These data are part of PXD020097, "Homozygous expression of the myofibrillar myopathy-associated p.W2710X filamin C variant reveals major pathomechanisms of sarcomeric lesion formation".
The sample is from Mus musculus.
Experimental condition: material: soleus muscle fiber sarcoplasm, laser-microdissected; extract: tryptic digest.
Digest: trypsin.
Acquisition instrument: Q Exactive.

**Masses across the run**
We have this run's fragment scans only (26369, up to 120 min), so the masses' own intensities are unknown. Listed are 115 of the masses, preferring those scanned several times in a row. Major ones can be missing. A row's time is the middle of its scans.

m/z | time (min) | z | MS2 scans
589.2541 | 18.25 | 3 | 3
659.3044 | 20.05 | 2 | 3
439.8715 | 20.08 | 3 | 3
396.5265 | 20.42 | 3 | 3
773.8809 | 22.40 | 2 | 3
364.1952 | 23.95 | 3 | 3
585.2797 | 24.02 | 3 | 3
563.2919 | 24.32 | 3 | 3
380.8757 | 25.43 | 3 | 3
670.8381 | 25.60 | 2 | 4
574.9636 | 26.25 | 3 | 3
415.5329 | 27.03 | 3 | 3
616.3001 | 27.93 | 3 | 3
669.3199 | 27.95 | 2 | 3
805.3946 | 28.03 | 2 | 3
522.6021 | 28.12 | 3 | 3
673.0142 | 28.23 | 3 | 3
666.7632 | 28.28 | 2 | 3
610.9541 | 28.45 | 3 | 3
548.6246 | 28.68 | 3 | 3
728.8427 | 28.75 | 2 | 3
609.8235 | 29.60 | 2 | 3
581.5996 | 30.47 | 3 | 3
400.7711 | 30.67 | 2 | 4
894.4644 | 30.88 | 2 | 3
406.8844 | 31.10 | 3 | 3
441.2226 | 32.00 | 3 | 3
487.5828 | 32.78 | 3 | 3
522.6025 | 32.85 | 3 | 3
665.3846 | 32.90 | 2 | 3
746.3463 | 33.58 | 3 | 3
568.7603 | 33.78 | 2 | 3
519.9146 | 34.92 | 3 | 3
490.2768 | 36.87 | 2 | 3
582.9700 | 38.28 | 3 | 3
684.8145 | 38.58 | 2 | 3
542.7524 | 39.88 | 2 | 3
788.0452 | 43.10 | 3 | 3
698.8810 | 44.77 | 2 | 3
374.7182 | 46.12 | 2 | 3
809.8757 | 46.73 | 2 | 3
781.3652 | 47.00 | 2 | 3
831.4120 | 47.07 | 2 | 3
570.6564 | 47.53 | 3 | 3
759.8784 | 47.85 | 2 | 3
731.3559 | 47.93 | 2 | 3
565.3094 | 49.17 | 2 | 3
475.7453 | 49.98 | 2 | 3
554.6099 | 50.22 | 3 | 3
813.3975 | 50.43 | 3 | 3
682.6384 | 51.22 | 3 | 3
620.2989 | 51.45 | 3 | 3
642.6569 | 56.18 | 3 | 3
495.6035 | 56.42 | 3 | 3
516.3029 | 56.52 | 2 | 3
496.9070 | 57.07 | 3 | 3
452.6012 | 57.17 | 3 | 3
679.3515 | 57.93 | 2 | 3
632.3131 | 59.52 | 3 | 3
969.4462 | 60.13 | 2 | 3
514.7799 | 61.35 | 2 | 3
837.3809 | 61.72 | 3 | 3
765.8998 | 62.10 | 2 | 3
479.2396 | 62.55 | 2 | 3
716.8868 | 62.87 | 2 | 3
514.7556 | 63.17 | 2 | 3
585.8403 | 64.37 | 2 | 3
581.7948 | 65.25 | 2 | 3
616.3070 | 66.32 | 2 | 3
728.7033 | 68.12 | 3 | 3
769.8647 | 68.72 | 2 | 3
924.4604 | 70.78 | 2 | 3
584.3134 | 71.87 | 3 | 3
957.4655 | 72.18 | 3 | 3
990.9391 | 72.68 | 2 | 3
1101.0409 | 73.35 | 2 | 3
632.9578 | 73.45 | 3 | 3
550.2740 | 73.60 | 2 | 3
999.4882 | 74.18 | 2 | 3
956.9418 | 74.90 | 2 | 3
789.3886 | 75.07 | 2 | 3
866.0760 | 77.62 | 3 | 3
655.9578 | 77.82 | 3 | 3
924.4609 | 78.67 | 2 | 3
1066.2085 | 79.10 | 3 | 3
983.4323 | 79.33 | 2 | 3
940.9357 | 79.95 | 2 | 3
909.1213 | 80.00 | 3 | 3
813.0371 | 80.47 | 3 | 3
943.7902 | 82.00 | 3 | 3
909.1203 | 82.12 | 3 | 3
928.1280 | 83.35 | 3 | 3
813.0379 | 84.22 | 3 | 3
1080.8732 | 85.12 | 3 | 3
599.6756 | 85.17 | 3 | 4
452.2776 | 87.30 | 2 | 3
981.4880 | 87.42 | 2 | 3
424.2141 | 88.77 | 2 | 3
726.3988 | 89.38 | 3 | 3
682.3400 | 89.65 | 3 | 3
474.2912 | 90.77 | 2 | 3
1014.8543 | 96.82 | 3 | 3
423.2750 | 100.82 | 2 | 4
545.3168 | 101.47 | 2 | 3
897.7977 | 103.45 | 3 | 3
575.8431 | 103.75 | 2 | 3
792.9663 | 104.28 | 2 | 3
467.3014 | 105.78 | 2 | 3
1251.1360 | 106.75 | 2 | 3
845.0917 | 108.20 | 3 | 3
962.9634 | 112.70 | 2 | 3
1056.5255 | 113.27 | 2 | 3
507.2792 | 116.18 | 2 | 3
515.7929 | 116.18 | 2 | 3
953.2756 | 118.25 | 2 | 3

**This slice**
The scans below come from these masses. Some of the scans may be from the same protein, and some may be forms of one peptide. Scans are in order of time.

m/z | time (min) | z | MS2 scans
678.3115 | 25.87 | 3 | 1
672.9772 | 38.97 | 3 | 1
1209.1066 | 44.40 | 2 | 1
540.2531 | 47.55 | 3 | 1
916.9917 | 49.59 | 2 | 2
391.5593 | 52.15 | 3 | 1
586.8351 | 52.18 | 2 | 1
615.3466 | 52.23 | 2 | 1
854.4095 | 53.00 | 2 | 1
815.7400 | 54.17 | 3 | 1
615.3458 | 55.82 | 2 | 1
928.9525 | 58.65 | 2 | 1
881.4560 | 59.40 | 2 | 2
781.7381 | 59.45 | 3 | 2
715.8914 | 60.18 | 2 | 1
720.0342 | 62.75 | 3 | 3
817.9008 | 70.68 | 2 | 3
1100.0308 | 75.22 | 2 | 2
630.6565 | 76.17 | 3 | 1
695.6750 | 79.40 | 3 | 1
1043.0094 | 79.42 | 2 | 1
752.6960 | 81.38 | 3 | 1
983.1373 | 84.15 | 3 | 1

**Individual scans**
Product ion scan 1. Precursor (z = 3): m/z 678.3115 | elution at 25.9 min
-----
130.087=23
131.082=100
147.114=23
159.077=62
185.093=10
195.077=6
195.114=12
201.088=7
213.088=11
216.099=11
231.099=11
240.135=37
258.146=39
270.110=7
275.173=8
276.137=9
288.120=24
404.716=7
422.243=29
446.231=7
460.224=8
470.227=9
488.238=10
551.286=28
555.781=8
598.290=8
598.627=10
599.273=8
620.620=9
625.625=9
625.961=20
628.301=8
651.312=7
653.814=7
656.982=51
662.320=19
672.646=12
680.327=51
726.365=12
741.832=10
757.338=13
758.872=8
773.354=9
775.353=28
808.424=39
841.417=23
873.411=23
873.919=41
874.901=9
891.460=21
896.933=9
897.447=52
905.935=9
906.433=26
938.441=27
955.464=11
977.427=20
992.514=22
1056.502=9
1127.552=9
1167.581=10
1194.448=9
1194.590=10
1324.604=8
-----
Putative IDs:
#1 SAETEKEMATM(+15.99)KEEFQK 99%
What each peak is:
-----
130.087=23 "y(1)-NH3"
131.082=100 "a(2)"
147.114=23 "y(1)"
159.077=62 "b(2)"
185.093=10 "unknown"
195.077=6 "unknown"
195.114=12 "unknown"
201.088=7 "internal-AE"
213.088=11 "internal-ET-H2O"
216.099=11 "unknown"
231.099=11 "internal-ET"
240.135=37 "unknown"
258.146=39 "y(2)-NH3"
270.110=7 "b(3)-H2O"
275.173=8 "y(2)"
276.137=9 "internal-M(+15.99)K"
288.120=24 "b(3)"
404.716=7 "y(6)^2"
422.243=29 "y(3)"
446.231=7 "unknown"
460.224=8 "internal-KEMA"
470.227=9 "unknown"
488.238=10 "internal-ETEK"
551.286=28 "y(4)"
555.781=8 "unknown"
598.290=8 "unknown"
598.627=10 "unknown"
599.273=8 "unknown"
620.620=9 "unknown"
625.625=9 "y(15)^3"
625.961=20 "unknown"
628.301=8 "b(6)-H2O"
651.312=7 "unknown"
653.814=7 "unknown"
656.982=51 "precursor-CH4SO^3"
662.320=19 "y(5)-H2O"
672.646=12 "precursor-NH3^3"
680.327=51 "y(5)"
726.365=12 "unknown"
741.832=10 "b(13)^2"
757.338=13 "b(7)-H2O"
758.872=8 "unknown"
773.354=9 "unknown"
775.353=28 "b(7)"
808.424=39 "y(6)"
841.417=23 "y(14)-CH4SO^2"
873.411=23 "y(14)^2"
873.919=41 "y(14)^2 isotope"
874.901=9 "unknown"
891.460=21 "y(7)-CH4SO"
896.933=9 "unknown"
897.447=52 "unknown"
905.935=9 "unknown"
906.433=26 "unknown"
938.441=27 "y(7)-NH3"
955.464=11 "y(7)"
977.427=20 "b(9)"
992.514=22 "y(8)-CH4SO"
1056.502=9 "y(8)"
1127.552=9 "y(9)"
1167.581=10 "unknown"
1194.448=9 "unknown"
1194.590=10 "y(10)-CH4SO"
1324.604=8 "unknown"
-----

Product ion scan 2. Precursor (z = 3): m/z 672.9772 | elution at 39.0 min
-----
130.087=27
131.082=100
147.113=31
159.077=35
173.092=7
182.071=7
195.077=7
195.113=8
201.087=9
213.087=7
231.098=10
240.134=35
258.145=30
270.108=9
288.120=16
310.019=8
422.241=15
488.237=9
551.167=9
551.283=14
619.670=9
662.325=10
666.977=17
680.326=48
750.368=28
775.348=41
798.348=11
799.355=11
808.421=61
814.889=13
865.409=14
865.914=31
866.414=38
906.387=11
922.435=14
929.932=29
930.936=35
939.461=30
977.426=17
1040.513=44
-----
Compared with scan 1, the neutral mass is about 16.00 Da lighter. Shared peaks include scan 1's b(3), b(7), b(9), y(1), y(3), y(4), y(5) and y(6). Shifted by that mass, divided by the ion's charge: that scan's y(7) to 939.461, y(8) to 1040.513, y(14)^2 to 865.409.
Putative IDs:
#1 SAETEKEMATMKEEFQK 99%
What each peak is:
-----
130.087=27 "y(1)-NH3"
131.082=100 "a(2)"
147.113=31 "y(1)"
159.077=35 "b(2)"
173.092=7 "internal-AT"
182.071=7 "unknown"
195.077=7 "unknown"
195.113=8 "unknown"
201.087=9 "internal-AE"
213.087=7 "internal-ET-H2O"
231.098=10 "internal-ET"
240.134=35 "unknown"
258.145=30 "y(2)-NH3"
270.108=9 "b(3)-H2O"
288.120=16 "b(3)"
310.019=8 "unknown"
422.241=15 "y(3)"
488.237=9 "internal-ETEK"
551.167=9 "unknown"
551.283=14 "y(4)"
619.670=9 "unknown"
662.325=10 "unknown"
666.977=17 "precursor-H2O^3"
680.326=48 "y(5)"
750.368=28 "y(12)^2"
775.348=41 "b(7)"
798.348=11 "b(14)^2"
799.355=11 "unknown"
808.421=61 "y(6)"
814.889=13 "y(13)^2"
865.409=14 "y(14)^2"
865.914=31 "unknown"
866.414=38 "unknown"
906.387=11 "b(8)"
922.435=14 "y(7)-NH3"
929.932=29 "y(15)^2"
930.936=35 "unknown"
939.461=30 "y(7)"
977.426=17 "b(9)"
1040.513=44 "y(8)"
-----

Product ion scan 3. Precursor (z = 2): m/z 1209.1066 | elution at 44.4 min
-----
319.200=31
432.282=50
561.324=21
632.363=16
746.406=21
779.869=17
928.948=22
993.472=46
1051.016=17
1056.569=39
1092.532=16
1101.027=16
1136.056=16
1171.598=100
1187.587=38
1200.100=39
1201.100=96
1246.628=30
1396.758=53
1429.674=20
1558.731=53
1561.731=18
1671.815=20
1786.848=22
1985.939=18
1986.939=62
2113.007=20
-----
Putative IDs:
#1 IKEVTERAEDEEEINAELTAK 99%
What each peak is:
-----
319.200=31 "y(3)"
432.282=50 "y(4)"
561.324=21 "y(5)"
632.363=16 "y(6)"
746.406=21 "y(7)"
779.869=17 "b(13)^2"
928.948=22 "b(16)^2"
993.472=46 "b(17)^2"
1051.016=17 "unknown"
1056.569=39 "b(9)"
1092.532=16 "unknown"
1101.027=16 "unknown"
1136.056=16 "b(20)^2"
1171.598=100 "b(10)"
1187.587=38 "unknown"
1200.100=39 "precursor-H2O^2"
1201.100=96 "unknown"
1246.628=30 "y(11)"
1396.758=53 "unknown"
1429.674=20 "b(12)"
1558.731=53 "b(13)"
1561.731=18 "y(14)"
1671.815=20 "b(14)"
1786.848=22 "unknown"
1985.939=18 "b(17)"
1986.939=62 "unknown"
2113.007=20 "unknown"
-----

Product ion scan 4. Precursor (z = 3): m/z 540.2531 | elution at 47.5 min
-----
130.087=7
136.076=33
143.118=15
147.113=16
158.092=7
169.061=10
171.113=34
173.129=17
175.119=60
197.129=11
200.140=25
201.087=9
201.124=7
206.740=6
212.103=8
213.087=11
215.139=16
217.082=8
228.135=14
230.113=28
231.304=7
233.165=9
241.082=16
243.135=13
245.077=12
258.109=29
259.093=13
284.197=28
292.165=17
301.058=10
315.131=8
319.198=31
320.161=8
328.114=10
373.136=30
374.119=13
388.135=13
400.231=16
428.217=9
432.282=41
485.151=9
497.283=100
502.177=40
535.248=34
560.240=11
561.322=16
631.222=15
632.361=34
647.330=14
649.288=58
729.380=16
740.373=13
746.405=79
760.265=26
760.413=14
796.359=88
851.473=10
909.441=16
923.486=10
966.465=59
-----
Relative to scan 3, this peptide measures about 798.46 Da lighter. Recurring here: scan 3's y(3), y(4), y(5), y(6) and y(7). Moved by the same mass: that scan's b(9) to 258.109 (b(2) here), b(10) to 373.136 (b(3) here), b(12) to 631.222 (b(5) here), b(13) to 760.265 (b(6) here).
Putative IDs:
#1 (+57.02)-AEDEEEINAELTAK 70%
What each peak is:
-----
130.087=7 "y(1)-NH3"
136.076=33 "unknown"
143.118=15 "unknown"
147.113=16 "y(1)"
158.092=7 "unknown"
169.061=10 "unknown"
171.113=34 "unknown"
173.129=17 "unknown"
175.119=60 "unknown"
197.129=11 "unknown"
200.140=25 "y(2)-H2O"
201.087=9 "unknown"
201.124=7 "y(2)-NH3"
206.740=6 "unknown"
212.103=8 "unknown"
213.087=11 "unknown"
215.139=16 "unknown"
217.082=8 "unknown"
228.135=14 "unknown"
230.113=28 "a(2)"
231.304=7 "unknown"
233.165=9 "unknown"
241.082=16 "unknown"
243.135=13 "unknown"
245.077=12 "unknown"
258.109=29 "b(2)"
259.093=13 "unknown"
284.197=28 "unknown"
292.165=17 "unknown"
301.058=10 "unknown"
315.131=8 "internal-NAE"
319.198=31 "y(3)"
320.161=8 "unknown"
328.114=10 "unknown"
373.136=30 "b(3)"
374.119=13 "internal-EDE"
388.135=13 "internal-EEE"
400.231=16 "unknown"
428.217=9 "internal-EINA"
432.282=41 "y(4)"
485.151=9 "unknown"
497.283=100 "unknown"
502.177=40 "b(4)"
535.248=34 "unknown"
560.240=11 "unknown"
561.322=16 "y(5)"
631.222=15 "b(5)"
632.361=34 "y(6)"
647.330=14 "unknown"
649.288=58 "unknown"
729.380=16 "y(7)-NH3"
740.373=13 "unknown"
746.405=79 "y(7)"
760.265=26 "b(6)"
760.413=14 "unknown"
796.359=88 "unknown"
851.473=10 "unknown"
909.441=16 "unknown"
923.486=10 "unknown"
966.465=59 "unknown"
-----

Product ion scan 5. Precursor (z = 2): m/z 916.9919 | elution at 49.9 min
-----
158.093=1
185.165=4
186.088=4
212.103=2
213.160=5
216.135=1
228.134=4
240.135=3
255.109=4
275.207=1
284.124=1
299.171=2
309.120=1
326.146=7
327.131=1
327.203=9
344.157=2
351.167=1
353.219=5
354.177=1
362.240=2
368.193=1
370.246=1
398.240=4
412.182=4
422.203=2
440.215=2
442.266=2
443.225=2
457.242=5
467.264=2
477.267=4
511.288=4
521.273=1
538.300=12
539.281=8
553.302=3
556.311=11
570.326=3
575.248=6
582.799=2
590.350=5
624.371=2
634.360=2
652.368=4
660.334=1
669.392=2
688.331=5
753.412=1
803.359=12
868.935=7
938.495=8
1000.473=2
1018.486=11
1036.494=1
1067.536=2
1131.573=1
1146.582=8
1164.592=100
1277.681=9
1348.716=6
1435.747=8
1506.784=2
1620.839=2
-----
Putative IDs:
#1 VLNASAIPEGQYIDSKK 99%
What each peak is:
-----
158.093=1 "internal-NA-CO"
185.165=4 "a(2)"
186.088=4 "internal-NA"
212.103=2 "unknown"
213.160=5 "b(2)"
216.135=1 "internal-SK"
228.134=4 "internal-LN"
240.135=3 "unknown"
255.109=4 "unknown"
275.207=1 "y(2)"
284.124=1 "internal-PEG"
299.171=2 "internal-LNA"
309.120=1 "unknown"
326.146=7 "unknown"
327.131=1 "unknown"
327.203=9 "b(3)"
344.157=2 "internal-NASA"
351.167=1 "unknown"
353.219=5 "unknown"
354.177=1 "unknown"
362.240=2 "y(3)"
368.193=1 "unknown"
370.246=1 "a(4)"
398.240=4 "b(4)"
412.182=4 "internal-PEGQ"
422.203=2 "unknown"
440.215=2 "unknown"
442.266=2 "unknown"
443.225=2 "unknown"
457.242=5 "unknown"
467.264=2 "b(5)-H2O"
477.267=4 "y(4)"
511.288=4 "unknown"
521.273=1 "unknown"
538.300=12 "b(6)-H2O"
539.281=8 "b(6)-NH3"
553.302=3 "unknown"
556.311=11 "b(6)"
570.326=3 "unknown"
575.248=6 "internal-PEGQY"
582.799=2 "y(10)^2"
590.350=5 "y(5)"
624.371=2 "unknown"
634.360=2 "unknown"
652.368=4 "b(7)-NH3"
660.334=1 "unknown"
669.392=2 "b(7)"
688.331=5 "internal-PEGQYI"
753.412=1 "y(6)"
803.359=12 "unknown"
868.935=7 "unknown"
938.495=8 "y(8)"
1000.473=2 "unknown"
1018.486=11 "unknown"
1036.494=1 "unknown"
1067.536=2 "y(9)"
1131.573=1 "unknown"
1146.582=8 "y(10)-H2O"
1164.592=100 "y(10)"
1277.681=9 "y(11)"
1348.716=6 "y(12)"
1435.747=8 "y(13)"
1506.784=2 "y(14)"
1620.839=2 "y(15)"
-----

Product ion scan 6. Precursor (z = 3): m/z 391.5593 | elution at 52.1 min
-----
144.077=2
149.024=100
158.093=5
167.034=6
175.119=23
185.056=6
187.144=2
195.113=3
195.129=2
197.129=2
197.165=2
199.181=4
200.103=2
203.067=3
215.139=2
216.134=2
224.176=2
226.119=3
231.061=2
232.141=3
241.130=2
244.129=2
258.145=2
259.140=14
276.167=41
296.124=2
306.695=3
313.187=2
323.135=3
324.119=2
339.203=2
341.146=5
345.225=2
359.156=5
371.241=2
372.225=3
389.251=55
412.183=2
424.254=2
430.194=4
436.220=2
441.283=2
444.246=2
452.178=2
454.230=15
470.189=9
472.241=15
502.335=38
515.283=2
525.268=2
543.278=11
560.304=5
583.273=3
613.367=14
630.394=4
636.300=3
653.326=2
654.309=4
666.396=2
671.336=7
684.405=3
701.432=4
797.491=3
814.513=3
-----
Putative IDs:
#1 DDKLAQLITR 99%
What each peak is:
-----
144.077=2 "unknown"
149.024=100 "unknown"
158.093=5 "y(1)-NH3"
167.034=6 "unknown"
175.119=23 "y(1)"
185.056=6 "unknown"
187.144=2 "internal-IT-CO"
195.113=3 "unknown"
195.129=2 "y(3)^2"
197.129=2 "internal-IT-H2O"
197.165=2 "unknown"
199.181=4 "unknown"
200.103=2 "internal-AQ"
203.067=3 "a(2)"
215.139=2 "internal-IT"
216.134=2 "internal-DK-CO"
224.176=2 "unknown"
226.119=3 "unknown"
231.061=2 "b(2)"
232.141=3 "unknown"
241.130=2 "unknown"
244.129=2 "internal-DK"
258.145=2 "unknown"
259.140=14 "y(2)-NH3"
276.167=41 "y(2)"
296.124=2 "unknown"
306.695=3 "y(5)-H2O^2"
313.187=2 "internal-LAQ"
323.135=3 "unknown"
324.119=2 "unknown"
339.203=2 "unknown"
341.146=5 "b(3)-H2O"
345.225=2 "unknown"
359.156=5 "b(3)"
371.241=2 "y(3)-H2O"
372.225=3 "y(3)-NH3"
389.251=55 "y(3)"
412.183=2 "unknown"
424.254=2 "unknown"
430.194=4 "unknown"
436.220=2 "unknown"
441.283=2 "internal-KLAQ"
444.246=2 "a(4)"
452.178=2 "unknown"
454.230=15 "b(4)-H2O"
470.189=9 "unknown"
472.241=15 "b(4)"
502.335=38 "y(4)"
515.283=2 "a(5)"
525.268=2 "b(5)-H2O"
543.278=11 "b(5)"
560.304=5 "unknown"
583.273=3 "unknown"
613.367=14 "y(5)-NH3"
630.394=4 "y(5)"
636.300=3 "unknown"
653.326=2 "b(6)-H2O"
654.309=4 "b(6)-NH3"
666.396=2 "unknown"
671.336=7 "b(6)"
684.405=3 "y(6)-NH3"
701.432=4 "y(6)"
797.491=3 "y(7)-NH3"
814.513=3 "y(7)"
-----

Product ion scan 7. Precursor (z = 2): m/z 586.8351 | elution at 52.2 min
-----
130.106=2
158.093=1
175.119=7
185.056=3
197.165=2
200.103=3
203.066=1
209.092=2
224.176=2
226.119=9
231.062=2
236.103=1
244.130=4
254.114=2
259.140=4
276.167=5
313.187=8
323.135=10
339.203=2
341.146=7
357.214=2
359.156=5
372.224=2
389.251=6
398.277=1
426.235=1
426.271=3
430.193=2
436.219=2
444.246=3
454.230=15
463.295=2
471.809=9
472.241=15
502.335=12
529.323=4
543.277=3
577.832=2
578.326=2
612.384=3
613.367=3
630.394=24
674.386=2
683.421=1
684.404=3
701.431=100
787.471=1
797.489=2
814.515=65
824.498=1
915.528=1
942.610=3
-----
Same neutral mass as scan 6, at another charge and at about the same time. The peaks in common include scan 6's b(5), y(1), y(2), y(3), y(4), y(5), y(6) and y(7).
Putative IDs:
#1 DDKLAQLITR 99%
What each peak is:
-----
130.106=2 "unknown"
158.093=1 "y(1)-NH3"
175.119=7 "y(1)"
185.056=3 "unknown"
197.165=2 "unknown"
200.103=3 "internal-AQ"
203.066=1 "a(2)"
209.092=2 "unknown"
224.176=2 "unknown"
226.119=9 "unknown"
231.062=2 "b(2)"
236.103=1 "unknown"
244.130=4 "internal-DK"
254.114=2 "unknown"
259.140=4 "y(2)-NH3"
276.167=5 "y(2)"
313.187=8 "internal-LAQ"
323.135=10 "unknown"
339.203=2 "unknown"
341.146=7 "b(3)-H2O"
357.214=2 "internal-DKL"
359.156=5 "b(3)"
372.224=2 "y(3)-NH3"
389.251=6 "y(3)"
398.277=1 "unknown"
426.235=1 "unknown"
426.271=3 "internal-LAQL"
430.193=2 "unknown"
436.219=2 "unknown"
444.246=3 "a(4)"
454.230=15 "b(4)-H2O"
463.295=2 "y(8)-NH3^2"
471.809=9 "y(8)^2"
472.241=15 "b(4)"
502.335=12 "y(4)"
529.323=4 "y(9)^2"
543.277=3 "b(5)"
577.832=2 "precursor-H2O^2"
578.326=2 "precursor-NH3^2"
612.384=3 "y(5)-H2O"
613.367=3 "y(5)-NH3"
630.394=24 "y(5)"
674.386=2 "unknown"
683.421=1 "y(6)-H2O"
684.404=3 "y(6)-NH3"
701.431=100 "y(6)"
787.471=1 "unknown"
797.489=2 "y(7)-NH3"
814.515=65 "y(7)"
824.498=1 "unknown"
915.528=1 "unknown"
942.610=3 "y(8)"
-----

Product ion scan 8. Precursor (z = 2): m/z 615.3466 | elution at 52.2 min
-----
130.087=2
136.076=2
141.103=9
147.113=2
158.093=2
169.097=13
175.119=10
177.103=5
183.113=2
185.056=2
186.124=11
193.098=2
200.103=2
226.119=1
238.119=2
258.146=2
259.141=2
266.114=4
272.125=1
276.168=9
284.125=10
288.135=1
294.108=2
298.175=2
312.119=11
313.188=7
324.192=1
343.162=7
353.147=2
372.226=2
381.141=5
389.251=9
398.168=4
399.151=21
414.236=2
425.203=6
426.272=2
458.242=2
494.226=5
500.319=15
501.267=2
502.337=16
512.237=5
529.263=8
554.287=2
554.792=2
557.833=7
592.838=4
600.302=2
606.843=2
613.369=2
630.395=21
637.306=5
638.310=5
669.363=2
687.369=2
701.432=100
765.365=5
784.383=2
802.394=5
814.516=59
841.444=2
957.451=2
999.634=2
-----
Relative to scan 6, the neutral mass is about 57.02 Da heavier. The peaks in common include scan 6's y(1), y(2), y(3), y(4), y(5), y(6) and y(7). Moved by the same mass: that scan's b(4) to 529.263, b(5) to 600.302.
Putative IDs:
#1 DDK(+57.02)LAQLITR 75%
What each peak is:
-----
130.087=2 "unknown"
136.076=2 "unknown"
141.103=9 "unknown"
147.113=2 "unknown"
158.093=2 "y(1)-NH3"
169.097=13 "unknown"
175.119=10 "y(1)"
177.103=5 "unknown"
183.113=2 "unknown"
185.056=2 "unknown"
186.124=11 "unknown"
193.098=2 "unknown"
200.103=2 "internal-AQ"
226.119=1 "unknown"
238.119=2 "unknown"
258.146=2 "unknown"
259.141=2 "y(2)-NH3"
266.114=4 "unknown"
272.125=1 "unknown"
276.168=9 "y(2)"
284.125=10 "unknown"
288.135=1 "unknown"
294.108=2 "unknown"
298.175=2 "unknown"
312.119=11 "unknown"
313.188=7 "internal-LAQ"
324.192=1 "unknown"
343.162=7 "unknown"
353.147=2 "unknown"
372.226=2 "y(3)-NH3"
381.141=5 "unknown"
389.251=9 "y(3)"
398.168=4 "b(3)-H2O"
399.151=21 "b(3)-NH3"
414.236=2 "internal-DK(+57.02)L"
425.203=6 "unknown"
426.272=2 "internal-LAQL"
458.242=2 "unknown"
494.226=5 "unknown"
500.319=15 "y(8)^2"
501.267=2 "a(4)"
502.337=16 "y(4)"
512.237=5 "b(4)-NH3"
529.263=8 "b(4)"
554.287=2 "unknown"
554.792=2 "unknown"
557.833=7 "y(9)^2"
592.838=4 "unknown"
600.302=2 "b(5)"
606.843=2 "unknown"
613.369=2 "y(5)-NH3"
630.395=21 "y(5)"
637.306=5 "unknown"
638.310=5 "unknown"
669.363=2 "unknown"
687.369=2 "unknown"
701.432=100 "y(6)"
765.365=5 "unknown"
784.383=2 "unknown"
802.394=5 "unknown"
814.516=59 "y(7)"
841.444=2 "b(7)"
957.451=2 "unknown"
999.634=2 "y(8)"
-----

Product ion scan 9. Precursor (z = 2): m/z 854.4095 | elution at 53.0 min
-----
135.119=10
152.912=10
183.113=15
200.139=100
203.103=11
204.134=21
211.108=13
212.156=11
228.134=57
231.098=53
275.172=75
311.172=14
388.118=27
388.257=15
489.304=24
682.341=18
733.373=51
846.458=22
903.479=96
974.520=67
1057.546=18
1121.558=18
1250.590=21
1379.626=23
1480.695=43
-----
Putative IDs: unassigned

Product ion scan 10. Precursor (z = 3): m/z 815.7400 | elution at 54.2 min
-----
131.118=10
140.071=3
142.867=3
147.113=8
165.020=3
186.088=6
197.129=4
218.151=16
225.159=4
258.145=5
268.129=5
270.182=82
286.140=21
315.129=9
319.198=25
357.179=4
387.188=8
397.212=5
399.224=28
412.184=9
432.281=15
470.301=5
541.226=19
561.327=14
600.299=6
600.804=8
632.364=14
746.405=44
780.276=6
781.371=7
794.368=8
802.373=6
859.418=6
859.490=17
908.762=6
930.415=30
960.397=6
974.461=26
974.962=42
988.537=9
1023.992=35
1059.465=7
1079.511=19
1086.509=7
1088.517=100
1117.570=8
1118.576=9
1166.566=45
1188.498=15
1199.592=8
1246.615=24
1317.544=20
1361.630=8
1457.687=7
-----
Relative to scan 3, this peptide measures about 28.00 Da heavier. Shared peaks include scan 3's y(3), y(4), y(5), y(6), y(7) and y(11). Shifted by that mass: that scan's b(10) to 1199.592, b(12) to 1457.687.
Putative IDs:
#1 IK(+27.99)EVTERAEDEEEINAELTAK 90%
What each peak is:
-----
131.118=10 "unknown"
140.071=3 "unknown"
142.867=3 "unknown"
147.113=8 "y(1)"
165.020=3 "unknown"
186.088=6 "internal-NA"
197.129=4 "unknown"
218.151=16 "y(2)"
225.159=4 "unknown"
258.145=5 "internal-K(+27.99)E-CO"
268.129=5 "internal-K(+27.99)E-H2O"
270.182=82 "b(2)"
286.140=21 "internal-K(+27.99)E"
315.129=9 "internal-NAE"
319.198=25 "y(3)"
357.179=4 "internal-EIN"
387.188=8 "unknown"
397.212=5 "unknown"
399.224=28 "b(3)"
412.184=9 "unknown"
432.281=15 "y(4)"
470.301=5 "unknown"
541.226=19 "unknown"
561.327=14 "y(5)"
600.299=6 "b(10)^2"
600.804=8 "b(10)^2 isotope"
632.364=14 "y(6)"
746.405=44 "y(7)"
780.276=6 "unknown"
781.371=7 "y(14)^2"
794.368=8 "unknown"
802.373=6 "unknown"
859.418=6 "y(15)^2"
859.490=17 "y(8)"
908.762=6 "unknown"
930.415=30 "unknown"
960.397=6 "unknown"
974.461=26 "y(17)^2"
974.962=42 "y(17)^2 isotope"
988.537=9 "y(9)"
1023.992=35 "y(18)^2"
1059.465=7 "unknown"
1079.511=19 "y(19)-H2O^2"
1086.509=7 "unknown"
1088.517=100 "y(19)^2"
1117.570=8 "y(10)"
1118.576=9 "y(10) isotope"
1166.566=45 "y(20)^2"
1188.498=15 "unknown"
1199.592=8 "b(10)"
1246.615=24 "y(11)"
1317.544=20 "unknown"
1361.630=8 "unknown"
1457.687=7 "b(12)"
-----

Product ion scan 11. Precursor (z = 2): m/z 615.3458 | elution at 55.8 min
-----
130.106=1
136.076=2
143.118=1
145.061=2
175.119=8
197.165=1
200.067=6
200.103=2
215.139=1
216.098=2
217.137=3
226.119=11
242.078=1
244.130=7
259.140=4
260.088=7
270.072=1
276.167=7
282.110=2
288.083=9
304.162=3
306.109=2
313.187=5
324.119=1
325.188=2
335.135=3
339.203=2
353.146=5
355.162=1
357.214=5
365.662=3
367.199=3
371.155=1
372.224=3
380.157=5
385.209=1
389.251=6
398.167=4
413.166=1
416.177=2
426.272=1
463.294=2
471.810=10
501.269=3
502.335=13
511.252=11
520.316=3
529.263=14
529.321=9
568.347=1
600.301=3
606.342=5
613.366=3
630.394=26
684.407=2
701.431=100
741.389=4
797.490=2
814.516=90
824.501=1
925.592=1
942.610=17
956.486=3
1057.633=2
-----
Compared with scan 6, the neutral mass is about 57.02 Da heavier. Recurring here: that scan's y(1), y(2), y(3), y(4), y(5), y(6) and y(7). Shifted by that mass: scan 6's b(2) to 288.083, b(3) to 416.177, b(4) to 529.263, b(5) to 600.301.
Putative IDs:
#1 (+57.02)-DDKLAQLITR 85%
What each peak is:
-----
130.106=1 "unknown"
136.076=2 "unknown"
143.118=1 "unknown"
145.061=2 "a(1)"
175.119=8 "y(1)"
197.165=1 "unknown"
200.067=6 "unknown"
200.103=2 "internal-AQ"
215.139=1 "internal-IT"
216.098=2 "unknown"
217.137=3 "unknown"
226.119=11 "unknown"
242.078=1 "unknown"
244.130=7 "internal-DK"
259.140=4 "y(2)-NH3"
260.088=7 "a(2)"
270.072=1 "b(2)-H2O"
276.167=7 "y(2)"
282.110=2 "unknown"
288.083=9 "b(2)"
304.162=3 "unknown"
306.109=2 "unknown"
313.187=5 "internal-LAQ"
324.119=1 "unknown"
325.188=2 "unknown"
335.135=3 "unknown"
339.203=2 "unknown"
353.146=5 "unknown"
355.162=1 "unknown"
357.214=5 "internal-DKL"
365.662=3 "unknown"
367.199=3 "unknown"
371.155=1 "unknown"
372.224=3 "y(3)-NH3"
380.157=5 "unknown"
385.209=1 "unknown"
389.251=6 "y(3)"
398.167=4 "b(3)-H2O"
413.166=1 "unknown"
416.177=2 "b(3)"
426.272=1 "internal-LAQL"
463.294=2 "y(8)-NH3^2"
471.810=10 "y(8)^2"
501.269=3 "a(4)"
502.335=13 "y(4)"
511.252=11 "b(4)-H2O"
520.316=3 "y(9)-H2O^2"
529.263=14 "b(4)"
529.321=9 "y(9)^2"
568.347=1 "unknown"
600.301=3 "b(5)"
606.342=5 "precursor-H2O^2"
613.366=3 "y(5)-NH3"
630.394=26 "y(5)"
684.407=2 "y(6)-NH3"
701.431=100 "y(6)"
741.389=4 "unknown"
797.490=2 "y(7)-NH3"
814.516=90 "y(7)"
824.501=1 "unknown"
925.592=1 "y(8)-NH3"
942.610=17 "y(8)"
956.486=3 "unknown"
1057.633=2 "y(9)"
-----

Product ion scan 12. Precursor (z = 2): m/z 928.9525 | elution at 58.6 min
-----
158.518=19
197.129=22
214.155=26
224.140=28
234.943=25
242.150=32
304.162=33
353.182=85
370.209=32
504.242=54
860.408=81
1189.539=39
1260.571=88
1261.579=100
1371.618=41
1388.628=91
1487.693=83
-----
Putative IDs:
#1 QLQVQAEAEGLADAEER 99%
What each peak is:
-----
158.518=19 "unknown"
197.129=22 "unknown"
214.155=26 "a(2)"
224.140=28 "b(2)-H2O"
234.943=25 "unknown"
242.150=32 "b(2)"
304.162=33 "y(2)"
353.182=85 "b(3)-NH3"
370.209=32 "b(3)"
504.242=54 "y(4)"
860.408=81 "y(8)"
1189.539=39 "y(11)"
1260.571=88 "y(12)"
1261.579=100 "y(12) isotope"
1371.618=41 "unknown"
1388.628=91 "y(13)"
1487.693=83 "y(14)"
-----

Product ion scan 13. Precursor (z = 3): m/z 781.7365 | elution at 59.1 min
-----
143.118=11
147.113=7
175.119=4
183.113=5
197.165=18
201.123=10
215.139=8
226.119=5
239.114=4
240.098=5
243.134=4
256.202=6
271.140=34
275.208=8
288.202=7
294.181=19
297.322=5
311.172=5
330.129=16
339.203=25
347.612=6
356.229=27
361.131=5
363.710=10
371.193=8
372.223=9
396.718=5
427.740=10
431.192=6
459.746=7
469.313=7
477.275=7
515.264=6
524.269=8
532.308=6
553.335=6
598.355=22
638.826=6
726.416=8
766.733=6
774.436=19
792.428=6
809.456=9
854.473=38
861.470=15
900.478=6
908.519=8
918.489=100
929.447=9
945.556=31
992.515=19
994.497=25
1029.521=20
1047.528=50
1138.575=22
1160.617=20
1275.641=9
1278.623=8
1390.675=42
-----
Putative IDs:
#1 IK(+114.03)LEQQVDDLEGSLEQEKK 85%
What each peak is:
-----
143.118=11 "unknown"
147.113=7 "y(1)"
175.119=4 "unknown"
183.113=5 "internal-SL-H2O"
197.165=18 "unknown"
201.123=10 "internal-SL"
215.139=8 "internal-LE-CO"
226.119=5 "unknown"
239.114=4 "unknown"
240.098=5 "unknown"
243.134=4 "internal-LE"
256.202=6 "unknown"
271.140=34 "unknown"
275.208=8 "y(2)"
288.202=7 "unknown"
294.181=19 "unknown"
297.322=5 "unknown"
311.172=5 "unknown"
330.129=16 "internal-VDD"
339.203=25 "unknown"
347.612=6 "unknown"
356.229=27 "unknown"
361.131=5 "unknown"
363.710=10 "b(5)^2"
371.193=8 "internal-LEQ"
372.223=9 "unknown"
396.718=5 "unknown"
427.740=10 "b(6)^2"
431.192=6 "unknown"
459.746=7 "y(8)^2"
469.313=7 "unknown"
477.275=7 "b(7)^2"
515.264=6 "y(9)-H2O^2"
524.269=8 "y(9)^2"
532.308=6 "y(4)"
553.335=6 "unknown"
598.355=22 "b(4)"
638.826=6 "unknown"
726.416=8 "b(5)"
766.733=6 "unknown"
774.436=19 "y(6)"
792.428=6 "unknown"
809.456=9 "unknown"
854.473=38 "b(6)"
861.470=15 "y(7)"
900.478=6 "y(8)-H2O"
908.519=8 "unknown"
918.489=100 "y(8)"
929.447=9 "y(16)-NH3^2"
945.556=31 "unknown"
992.515=19 "unknown"
994.497=25 "y(17)^2"
1029.521=20 "y(9)-H2O"
1047.528=50 "y(9)"
1138.575=22 "unknown"
1160.617=20 "y(10)"
1275.641=9 "y(11)"
1278.623=8 "unknown"
1390.675=42 "y(12)"
-----

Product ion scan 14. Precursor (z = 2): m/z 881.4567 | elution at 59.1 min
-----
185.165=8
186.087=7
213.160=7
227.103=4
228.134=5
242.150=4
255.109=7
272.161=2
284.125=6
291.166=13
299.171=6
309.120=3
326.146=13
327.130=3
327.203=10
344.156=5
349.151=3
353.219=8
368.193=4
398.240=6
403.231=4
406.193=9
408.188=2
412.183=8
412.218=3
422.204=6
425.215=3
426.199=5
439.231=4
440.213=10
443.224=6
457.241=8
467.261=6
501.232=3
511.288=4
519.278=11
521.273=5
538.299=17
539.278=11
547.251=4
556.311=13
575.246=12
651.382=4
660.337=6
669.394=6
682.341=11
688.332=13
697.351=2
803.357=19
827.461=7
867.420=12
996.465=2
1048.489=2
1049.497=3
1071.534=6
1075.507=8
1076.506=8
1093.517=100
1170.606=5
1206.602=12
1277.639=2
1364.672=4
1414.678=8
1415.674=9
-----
Relative to scan 5, this peptide measures about 71.07 Da lighter. Shared peaks include scan 5's b(2), b(3), b(4), b(6) and b(7). Moved by the same mass: scan 5's y(3) to 291.166 (y(2) here), y(4) to 406.193 (y(3) here), y(5) to 519.278 (y(4) here), y(6) to 682.341 (y(5) here), y(8) to 867.420 (y(7) here).
Putative IDs:
#1 VLNASAIPEGQYIDSK(+57.02) 50%
#2 VLNASAIPEGQYID(+57.02)SK 5%
What each peak is (best match):
-----
185.165=8 "a(2)"
186.087=7 "internal-NA"
213.160=7 "b(2)"
227.103=4 "internal-PE"
228.134=5 "internal-LN"
242.150=4 "unknown"
255.109=7 "unknown"
272.161=2 "internal-SAI"
284.125=6 "internal-PEG"
291.166=13 "y(2)"
299.171=6 "internal-LNA"
309.120=3 "unknown"
326.146=13 "unknown"
327.130=3 "unknown"
327.203=10 "b(3)"
344.156=5 "internal-NASA"
349.151=3 "internal-GQY"
353.219=8 "unknown"
368.193=4 "unknown"
398.240=6 "b(4)"
403.231=4 "unknown"
406.193=9 "y(3)"
408.188=2 "unknown"
412.183=8 "internal-PEGQ"
412.218=3 "unknown"
422.204=6 "unknown"
425.215=3 "unknown"
426.199=5 "unknown"
439.231=4 "unknown"
440.213=10 "unknown"
443.224=6 "unknown"
457.241=8 "unknown"
467.261=6 "b(5)-H2O"
501.232=3 "unknown"
511.288=4 "unknown"
519.278=11 "y(4)"
521.273=5 "unknown"
538.299=17 "b(6)-H2O"
539.278=11 "b(6)-NH3"
547.251=4 "unknown"
556.311=13 "b(6)"
575.246=12 "internal-PEGQY"
651.382=4 "b(7)-H2O"
660.337=6 "unknown"
669.394=6 "b(7)"
682.341=11 "y(5)"
688.332=13 "internal-PEGQYI"
697.351=2 "unknown"
803.357=19 "unknown"
827.461=7 "unknown"
867.420=12 "y(7)"
996.465=2 "y(8)"
1048.489=2 "unknown"
1049.497=3 "unknown"
1071.534=6 "unknown"
1075.507=8 "y(9)-H2O"
1076.506=8 "y(9)-H2O isotope"
1093.517=100 "y(9)"
1170.606=5 "unknown"
1206.602=12 "y(10)"
1277.639=2 "y(11)"
1364.672=4 "y(12)"
1414.678=8 "unknown"
1415.674=9 "unknown"
-----

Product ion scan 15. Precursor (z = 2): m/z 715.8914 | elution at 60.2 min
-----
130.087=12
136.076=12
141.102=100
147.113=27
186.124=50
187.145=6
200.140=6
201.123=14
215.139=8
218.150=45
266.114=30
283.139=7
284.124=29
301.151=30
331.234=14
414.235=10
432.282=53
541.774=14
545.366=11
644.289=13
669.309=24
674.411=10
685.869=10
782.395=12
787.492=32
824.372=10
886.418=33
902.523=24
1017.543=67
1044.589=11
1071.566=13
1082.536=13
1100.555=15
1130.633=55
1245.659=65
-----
Putative IDs:
#1 (+57.02)-KDIDDLELTLAK 90%
What each peak is:
-----
130.087=12 "y(1)-NH3"
136.076=12 "unknown"
141.102=100 "unknown"
147.113=27 "y(1)"
186.124=50 "b(1)"
187.145=6 "internal-LT-CO"
200.140=6 "y(2)-H2O"
201.123=14 "y(2)-NH3"
215.139=8 "internal-LT"
218.150=45 "y(2)"
266.114=30 "unknown"
283.139=7 "b(2)-H2O"
284.124=29 "b(2)-NH3"
301.151=30 "b(2)"
331.234=14 "y(3)"
414.235=10 "b(3)"
432.282=53 "y(4)"
541.774=14 "b(9)-H2O^2"
545.366=11 "y(5)"
644.289=13 "b(5)"
669.309=24 "unknown"
674.411=10 "y(6)"
685.869=10 "unknown"
782.395=12 "unknown"
787.492=32 "y(7)"
824.372=10 "unknown"
886.418=33 "b(7)"
902.523=24 "y(8)"
1017.543=67 "y(9)"
1044.589=11 "unknown"
1071.566=13 "unknown"
1082.536=13 "b(9)-H2O"
1100.555=15 "b(9)"
1130.633=55 "y(10)"
1245.659=65 "y(11)"
-----

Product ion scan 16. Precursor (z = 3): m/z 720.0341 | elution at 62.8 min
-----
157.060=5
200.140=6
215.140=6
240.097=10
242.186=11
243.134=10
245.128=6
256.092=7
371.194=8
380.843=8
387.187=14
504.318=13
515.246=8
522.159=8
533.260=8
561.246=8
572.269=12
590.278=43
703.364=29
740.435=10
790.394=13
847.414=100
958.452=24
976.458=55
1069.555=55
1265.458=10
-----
Putative IDs:
#1 IKLEQQVDDLEGSLE(+57.02)QEK 35%
What each peak is:
-----
157.060=5 "unknown"
200.140=6 "unknown"
215.140=6 "internal-LE-CO"
240.097=10 "unknown"
242.186=11 "b(2)"
243.134=10 "internal-LE"
245.128=6 "unknown"
256.092=7 "unknown"
371.194=8 "internal-LEQ"
380.843=8 "unknown"
387.187=14 "y(3)-NH3"
504.318=13 "unknown"
515.246=8 "internal-SLE(+57.02)Q"
522.159=8 "unknown"
533.260=8 "unknown"
561.246=8 "unknown"
572.269=12 "y(4)-H2O"
590.278=43 "y(4)"
703.364=29 "y(5)"
740.435=10 "b(6)"
790.394=13 "y(6)"
847.414=100 "y(7)"
958.452=24 "y(8)-H2O"
976.458=55 "y(8)"
1069.555=55 "b(9)"
1265.458=10 "unknown"
-----

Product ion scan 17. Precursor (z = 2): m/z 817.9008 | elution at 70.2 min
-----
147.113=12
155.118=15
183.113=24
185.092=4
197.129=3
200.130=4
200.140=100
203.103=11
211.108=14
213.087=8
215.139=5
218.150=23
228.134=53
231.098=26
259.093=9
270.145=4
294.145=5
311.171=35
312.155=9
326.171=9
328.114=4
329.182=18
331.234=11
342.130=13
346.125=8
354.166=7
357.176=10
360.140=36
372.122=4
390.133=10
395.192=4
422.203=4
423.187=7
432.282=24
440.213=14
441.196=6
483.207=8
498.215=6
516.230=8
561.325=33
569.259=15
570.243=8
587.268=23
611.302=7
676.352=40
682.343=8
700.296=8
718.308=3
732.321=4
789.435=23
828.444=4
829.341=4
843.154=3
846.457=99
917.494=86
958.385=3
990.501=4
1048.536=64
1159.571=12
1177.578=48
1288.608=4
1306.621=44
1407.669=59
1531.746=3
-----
Putative IDs:
#1 NLTEEMAGLDETIAK 99%
What each peak is:
-----
147.113=12 "y(1)"
155.118=15 "unknown"
183.113=24 "unknown"
185.092=4 "unknown"
197.129=3 "internal-LT-H2O"
200.130=4 "unknown"
200.140=100 "a(2)"
203.103=11 "internal-TE-CO"
211.108=14 "b(2)-NH3"
213.087=8 "internal-TE-H2O"
215.139=5 "internal-LT"
218.150=23 "y(2)"
228.134=53 "b(2)"
231.098=26 "internal-TE"
259.093=9 "internal-EE"
270.145=4 "unknown"
294.145=5 "unknown"
311.171=35 "b(3)-H2O"
312.155=9 "b(3)-NH3"
326.171=9 "unknown"
328.114=4 "internal-DET-H2O"
329.182=18 "b(3)"
331.234=11 "y(3)"
342.130=13 "internal-TEE-H2O"
346.125=8 "internal-DET"
354.166=7 "unknown"
357.176=10 "internal-AGLD"
360.140=36 "internal-TEE"
372.122=4 "internal-EEM-H2O"
390.133=10 "internal-EEM"
395.192=4 "unknown"
422.203=4 "unknown"
423.187=7 "unknown"
432.282=24 "y(4)"
440.213=14 "b(4)-H2O"
441.196=6 "b(4)-NH3"
483.207=8 "unknown"
498.215=6 "unknown"
516.230=8 "unknown"
561.325=33 "y(5)"
569.259=15 "b(5)-H2O"
570.243=8 "b(5)-NH3"
587.268=23 "b(5)"
611.302=7 "unknown"
676.352=40 "y(6)"
682.343=8 "unknown"
700.296=8 "b(6)-H2O"
718.308=3 "b(6)"
732.321=4 "unknown"
789.435=23 "y(7)"
828.444=4 "y(8)-H2O"
829.341=4 "b(8)-NH3"
843.154=3 "unknown"
846.457=99 "y(8)"
917.494=86 "y(9)"
958.385=3 "unknown"
990.501=4 "unknown"
1048.536=64 "y(10)"
1159.571=12 "y(11)-H2O"
1177.578=48 "y(11)"
1288.608=4 "y(12)-H2O"
1306.621=44 "y(12)"
1407.669=59 "y(13)"
1531.746=3 "unknown"
-----

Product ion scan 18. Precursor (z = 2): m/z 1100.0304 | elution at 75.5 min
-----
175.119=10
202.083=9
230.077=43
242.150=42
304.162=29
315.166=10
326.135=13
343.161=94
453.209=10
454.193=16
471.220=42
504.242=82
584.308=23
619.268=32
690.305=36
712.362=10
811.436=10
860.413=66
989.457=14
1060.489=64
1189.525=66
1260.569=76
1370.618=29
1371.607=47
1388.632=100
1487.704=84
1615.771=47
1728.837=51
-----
Relative to scan 12, the neutral mass is about 342.16 Da heavier. Recurring here: scan 12's y(2), y(4), y(8), y(11), y(12), y(13) and y(14). Shifted by that mass: that scan's b(2) to 584.308 (b(5) here), b(3) to 712.362 (b(6) here).
Putative IDs:
#1 NDLQLQVQAEAEGLADAEER 99%
What each peak is:
-----
175.119=10 "y(1)"
202.083=9 "a(2)"
230.077=43 "b(2)"
242.150=42 "internal-LQ"
304.162=29 "y(2)"
315.166=10 "a(3)"
326.135=13 "b(3)-NH3"
343.161=94 "b(3)"
453.209=10 "b(4)-H2O"
454.193=16 "b(4)-NH3"
471.220=42 "b(4)"
504.242=82 "y(4)"
584.308=23 "b(5)"
619.268=32 "y(5)"
690.305=36 "y(6)"
712.362=10 "b(6)"
811.436=10 "b(7)"
860.413=66 "y(8)"
989.457=14 "y(9)"
1060.489=64 "y(10)"
1189.525=66 "y(11)"
1260.569=76 "y(12)"
1370.618=29 "y(13)-H2O"
1371.607=47 "y(13)-NH3"
1388.632=100 "y(13)"
1487.704=84 "y(14)"
1615.771=47 "y(15)"
1728.837=51 "y(16)"
-----

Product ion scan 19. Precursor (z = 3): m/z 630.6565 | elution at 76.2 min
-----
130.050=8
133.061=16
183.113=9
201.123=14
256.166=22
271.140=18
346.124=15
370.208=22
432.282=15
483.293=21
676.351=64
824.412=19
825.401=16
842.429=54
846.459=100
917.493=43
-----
Relative to scan 17, this peptide measures about 255.16 Da heavier. Recurring here: scan 17's y(4), y(6), y(8) and y(9). Shifted by that mass: that scan's b(2) to 483.293 (b(4) here), b(5) to 842.429 (b(7) here).
Putative IDs:
#1 (+27.99)-VKNLTEEMAGLDETIAK 65%
#2 VK(+27.99)NLTEEMAGLDETIAK 20%
What each peak is (best match):
-----
130.050=8 "unknown"
133.061=16 "unknown"
183.113=9 "unknown"
201.123=14 "y(2)-NH3"
256.166=22 "b(2)"
271.140=18 "unknown"
346.124=15 "internal-DET"
370.208=22 "b(3)"
432.282=15 "y(4)"
483.293=21 "b(4)"
676.351=64 "y(6)"
824.412=19 "b(7)-H2O"
825.401=16 "b(7)-NH3"
842.429=54 "b(7)"
846.459=100 "y(8)"
917.493=43 "y(9)"
-----

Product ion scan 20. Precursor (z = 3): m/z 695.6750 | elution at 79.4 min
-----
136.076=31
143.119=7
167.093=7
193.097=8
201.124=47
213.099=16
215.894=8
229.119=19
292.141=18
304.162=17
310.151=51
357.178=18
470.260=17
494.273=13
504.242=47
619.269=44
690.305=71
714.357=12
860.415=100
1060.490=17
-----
Compared with scan 18, the neutral mass is about 114.04 Da lighter. The peaks in common include that scan's y(2), y(4), y(5), y(6), y(8) and y(10). Moved by the same mass: that scan's b(3) to 229.119 (b(2) here), b(4) to 357.178 (b(3) here), b(5) to 470.260 (b(4) here).
Putative IDs:
#1 DLQLQVQAEAEGLADAEER 99%
What each peak is:
-----
136.076=31 "unknown"
143.119=7 "unknown"
167.093=7 "unknown"
193.097=8 "unknown"
201.124=47 "a(2)"
213.099=16 "unknown"
215.894=8 "unknown"
229.119=19 "b(2)"
292.141=18 "unknown"
304.162=17 "y(2)"
310.151=51 "unknown"
357.178=18 "b(3)"
470.260=17 "b(4)"
494.273=13 "unknown"
504.242=47 "y(4)"
619.269=44 "y(5)"
690.305=71 "y(6)"
714.357=12 "unknown"
860.415=100 "y(8)"
1060.490=17 "y(10)"
-----

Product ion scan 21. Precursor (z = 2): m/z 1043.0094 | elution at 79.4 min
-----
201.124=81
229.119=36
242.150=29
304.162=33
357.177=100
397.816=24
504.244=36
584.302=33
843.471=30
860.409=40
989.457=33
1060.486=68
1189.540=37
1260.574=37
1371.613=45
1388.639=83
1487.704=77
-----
Same neutral mass as scan 20, in a different charge state and at about the same time. Recurring here: scan 20's b(2), b(3), y(2), y(4), y(8) and y(10).
Putative IDs:
#1 DLQLQVQAEAEGLADAEER 99%
What each peak is:
-----
201.124=81 "a(2)"
229.119=36 "b(2)"
242.150=29 "internal-LQ"
304.162=33 "y(2)"
357.177=100 "b(3)"
397.816=24 "unknown"
504.244=36 "y(4)"
584.302=33 "unknown"
843.471=30 "unknown"
860.409=40 "y(8)"
989.457=33 "y(9)"
1060.486=68 "y(10)"
1189.540=37 "y(11)"
1260.574=37 "y(12)"
1371.613=45 "y(13)-NH3"
1388.639=83 "y(13)"
1487.704=77 "y(14)"
-----

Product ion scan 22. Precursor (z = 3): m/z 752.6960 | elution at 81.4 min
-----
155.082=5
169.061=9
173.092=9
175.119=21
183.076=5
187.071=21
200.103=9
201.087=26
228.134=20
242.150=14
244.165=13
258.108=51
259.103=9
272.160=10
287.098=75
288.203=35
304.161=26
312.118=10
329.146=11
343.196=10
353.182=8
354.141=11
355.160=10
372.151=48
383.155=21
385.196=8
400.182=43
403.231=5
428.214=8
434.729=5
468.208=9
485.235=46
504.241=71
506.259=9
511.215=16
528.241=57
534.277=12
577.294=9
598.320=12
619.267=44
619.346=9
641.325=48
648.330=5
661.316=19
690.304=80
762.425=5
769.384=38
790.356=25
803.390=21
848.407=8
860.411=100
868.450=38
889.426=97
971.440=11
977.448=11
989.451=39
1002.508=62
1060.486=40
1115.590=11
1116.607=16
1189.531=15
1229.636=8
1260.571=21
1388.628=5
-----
Compared with scan 18, this peptide measures about 57.02 Da heavier. Shared peaks include scan 18's y(5), y(6), y(8), y(9), y(10), y(11), y(12) and y(13). Moved by the same mass: scan 18's b(2) to 287.098, b(3) to 400.182, b(4) to 528.241, b(5) to 641.325, b(6) to 769.384.
Putative IDs:
#1 (+57.02)-NDLQLQVQAEAEGLADAEER 50%
#2 ND(+57.02)LQLQVQAEAEGLADAEER 15%
What each peak is (best match):
-----
155.082=5 "unknown"
169.061=9 "internal-EG-H2O"
173.092=9 "internal-AE-CO"
175.119=21 "y(1)"
183.076=5 "internal-AE-H2O"
187.071=21 "internal-EG"
200.103=9 "internal-QA"
201.087=26 "internal-AE"
228.134=20 "internal-QV"
242.150=14 "internal-LQ"
244.165=13 "unknown"
258.108=51 "internal-AEG"
259.103=9 "a(2)"
272.160=10 "unknown"
287.098=75 "b(2)"
288.203=35 "unknown"
304.161=26 "y(2)"
312.118=10 "unknown"
329.146=11 "internal-QAE"
343.196=10 "unknown"
353.182=8 "unknown"
354.141=11 "unknown"
355.160=10 "unknown"
372.151=48 "unknown"
383.155=21 "b(3)-NH3"
385.196=8 "unknown"
400.182=43 "b(3)"
403.231=5 "unknown"
428.214=8 "internal-VQAE"
434.729=5 "unknown"
468.208=9 "unknown"
485.235=46 "unknown"
504.241=71 "y(4)"
506.259=9 "unknown"
511.215=16 "b(4)-NH3"
528.241=57 "b(4)"
534.277=12 "unknown"
577.294=9 "unknown"
598.320=12 "unknown"
619.267=44 "y(5)"
619.346=9 "unknown"
641.325=48 "b(5)"
648.330=5 "unknown"
661.316=19 "unknown"
690.304=80 "y(6)"
762.425=5 "unknown"
769.384=38 "b(6)"
790.356=25 "unknown"
803.390=21 "y(7)"
848.407=8 "unknown"
860.411=100 "y(8)"
868.450=38 "b(7)"
889.426=97 "unknown"
971.440=11 "y(9)-H2O"
977.448=11 "unknown"
989.451=39 "y(9)"
1002.508=62 "unknown"
1060.486=40 "y(10)"
1115.590=11 "unknown"
1116.607=16 "unknown"
1189.531=15 "y(11)"
1229.636=8 "unknown"
1260.571=21 "y(12)"
1388.628=5 "y(13)"
-----

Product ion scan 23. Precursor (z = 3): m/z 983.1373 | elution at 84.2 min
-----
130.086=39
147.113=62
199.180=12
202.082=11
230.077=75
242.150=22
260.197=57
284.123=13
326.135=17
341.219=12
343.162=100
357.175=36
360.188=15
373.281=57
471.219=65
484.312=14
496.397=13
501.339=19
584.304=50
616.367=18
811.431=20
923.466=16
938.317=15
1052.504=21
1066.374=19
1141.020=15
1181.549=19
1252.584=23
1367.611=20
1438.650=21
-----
Compared with scan 18, this peptide measures about 748.34 Da heavier. Shared peaks include that scan's b(2), b(3), b(4), b(5) and b(7). Moved by the same mass: scan 18's y(1) to 923.466 (y(7) here), y(2) to 1052.504 (y(8) here), y(4) to 1252.584 (y(10) here), y(5) to 1367.611 (y(11) here), y(6) to 1438.650 (y(12) here).
Putative IDs:
#1 NDLQLQVQAEAEGLADAEERC(+47.98)DQLIK 85%
What each peak is:
-----
130.086=39 "y(1)-NH3"
147.113=62 "y(1)"
199.180=12 "unknown"
202.082=11 "a(2)"
230.077=75 "b(2)"
242.150=22 "internal-LQ"
260.197=57 "y(2)"
284.123=13 "unknown"
326.135=17 "b(3)-NH3"
341.219=12 "internal-LQV"
343.162=100 "b(3)"
357.175=36 "internal-DLQ"
360.188=15 "unknown"
373.281=57 "y(3)"
471.219=65 "b(4)"
484.312=14 "y(4)-NH3"
496.397=13 "unknown"
501.339=19 "y(4)"
584.304=50 "b(5)"
616.367=18 "y(5)"
811.431=20 "b(7)"
923.466=16 "y(7)"
938.317=15 "unknown"
1052.504=21 "y(8)"
1066.374=19 "unknown"
1141.020=15 "unknown"
1181.549=19 "y(9)"
1252.584=23 "y(10)"
1367.611=20 "y(11)"
1438.650=21 "y(12)"
-----

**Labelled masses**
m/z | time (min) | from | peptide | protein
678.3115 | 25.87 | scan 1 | SAETEKEMATM(+15.99)KEEFQK | Myh2 (or a close relative)
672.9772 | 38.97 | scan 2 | SAETEKEMATMKEEFQK | Myh2 (or a close relative)
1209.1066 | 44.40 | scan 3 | IKEVTERAEDEEEINAELTAK | Myh2 (or a close relative)
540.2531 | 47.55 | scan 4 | (+57.02)-AEDEEEINAELTAK (uncertain) | Myh2 (or a close relative), if the peptide is right
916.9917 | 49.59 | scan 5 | VLNASAIPEGQYIDSKK | Myh2
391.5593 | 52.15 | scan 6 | DDKLAQLITR | Myh2 (or a close relative)
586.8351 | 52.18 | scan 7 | DDKLAQLITR | Myh2 (or a close relative)
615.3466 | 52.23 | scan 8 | DDK(+57.02)LAQLITR (uncertain) | Myh2 (or a close relative), if the peptide is right
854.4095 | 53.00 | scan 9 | unassigned | -
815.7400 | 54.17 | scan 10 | IK(+27.99)EVTERAEDEEEINAELTAK | Myh2 (or a close relative)
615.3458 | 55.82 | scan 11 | (+57.02)-DDKLAQLITR | Myh2 (or a close relative)
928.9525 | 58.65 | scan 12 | QLQVQAEAEGLADAEER | Myh2
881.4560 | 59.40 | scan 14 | VLNASAIPEGQYIDSK(+57.02) (uncertain) | Myh2, if the peptide is right
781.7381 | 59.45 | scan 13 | IK(+114.03)LEQQVDDLEGSLEQEKK | Myh2 (or a close relative)
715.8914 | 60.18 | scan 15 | (+57.02)-KDIDDLELTLAK | Myh2 (or a close relative)
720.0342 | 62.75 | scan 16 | IKLEQQVDDLEGSLE(+57.02)QEK (only a guess) | Myh2 (or a close relative), if the peptide is right
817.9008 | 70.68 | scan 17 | NLTEEMAGLDETIAK | Myh2 (or a close relative)
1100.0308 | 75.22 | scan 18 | NDLQLQVQAEAEGLADAEER | Myh2
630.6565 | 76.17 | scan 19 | (+27.99)-VKNLTEEMAGLDETIAK (site uncertain) | Myh2 (or a close relative)
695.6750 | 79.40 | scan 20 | DLQLQVQAEAEGLADAEER | Myh2
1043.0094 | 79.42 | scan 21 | DLQLQVQAEAEGLADAEER | Myh2
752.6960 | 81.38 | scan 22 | (+57.02)-NDLQLQVQAEAEGLADAEER (uncertain) | Myh2, if the peptide is right
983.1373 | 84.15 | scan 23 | NDLQLQVQAEAEGLADAEERC(+47.98)DQLIK | Myh2

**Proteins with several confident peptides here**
- Scans 1, 2, 3, 5, 6, 7, 10, 11, 12, 13, 15, 17, 18, 19, 20, 21 and 23: 12 peptides of Myosin-2 (Myh2, G3UW82). These scans cover residues 731-747, 785-794, 849-865, 892-917, 926-946, 959-970, 982-998 and 1032-1050 of its 1942 residues. 7 of the peptides could also come from a close relative. Scans 4, 8, 14, 16 and 22 may belong here too.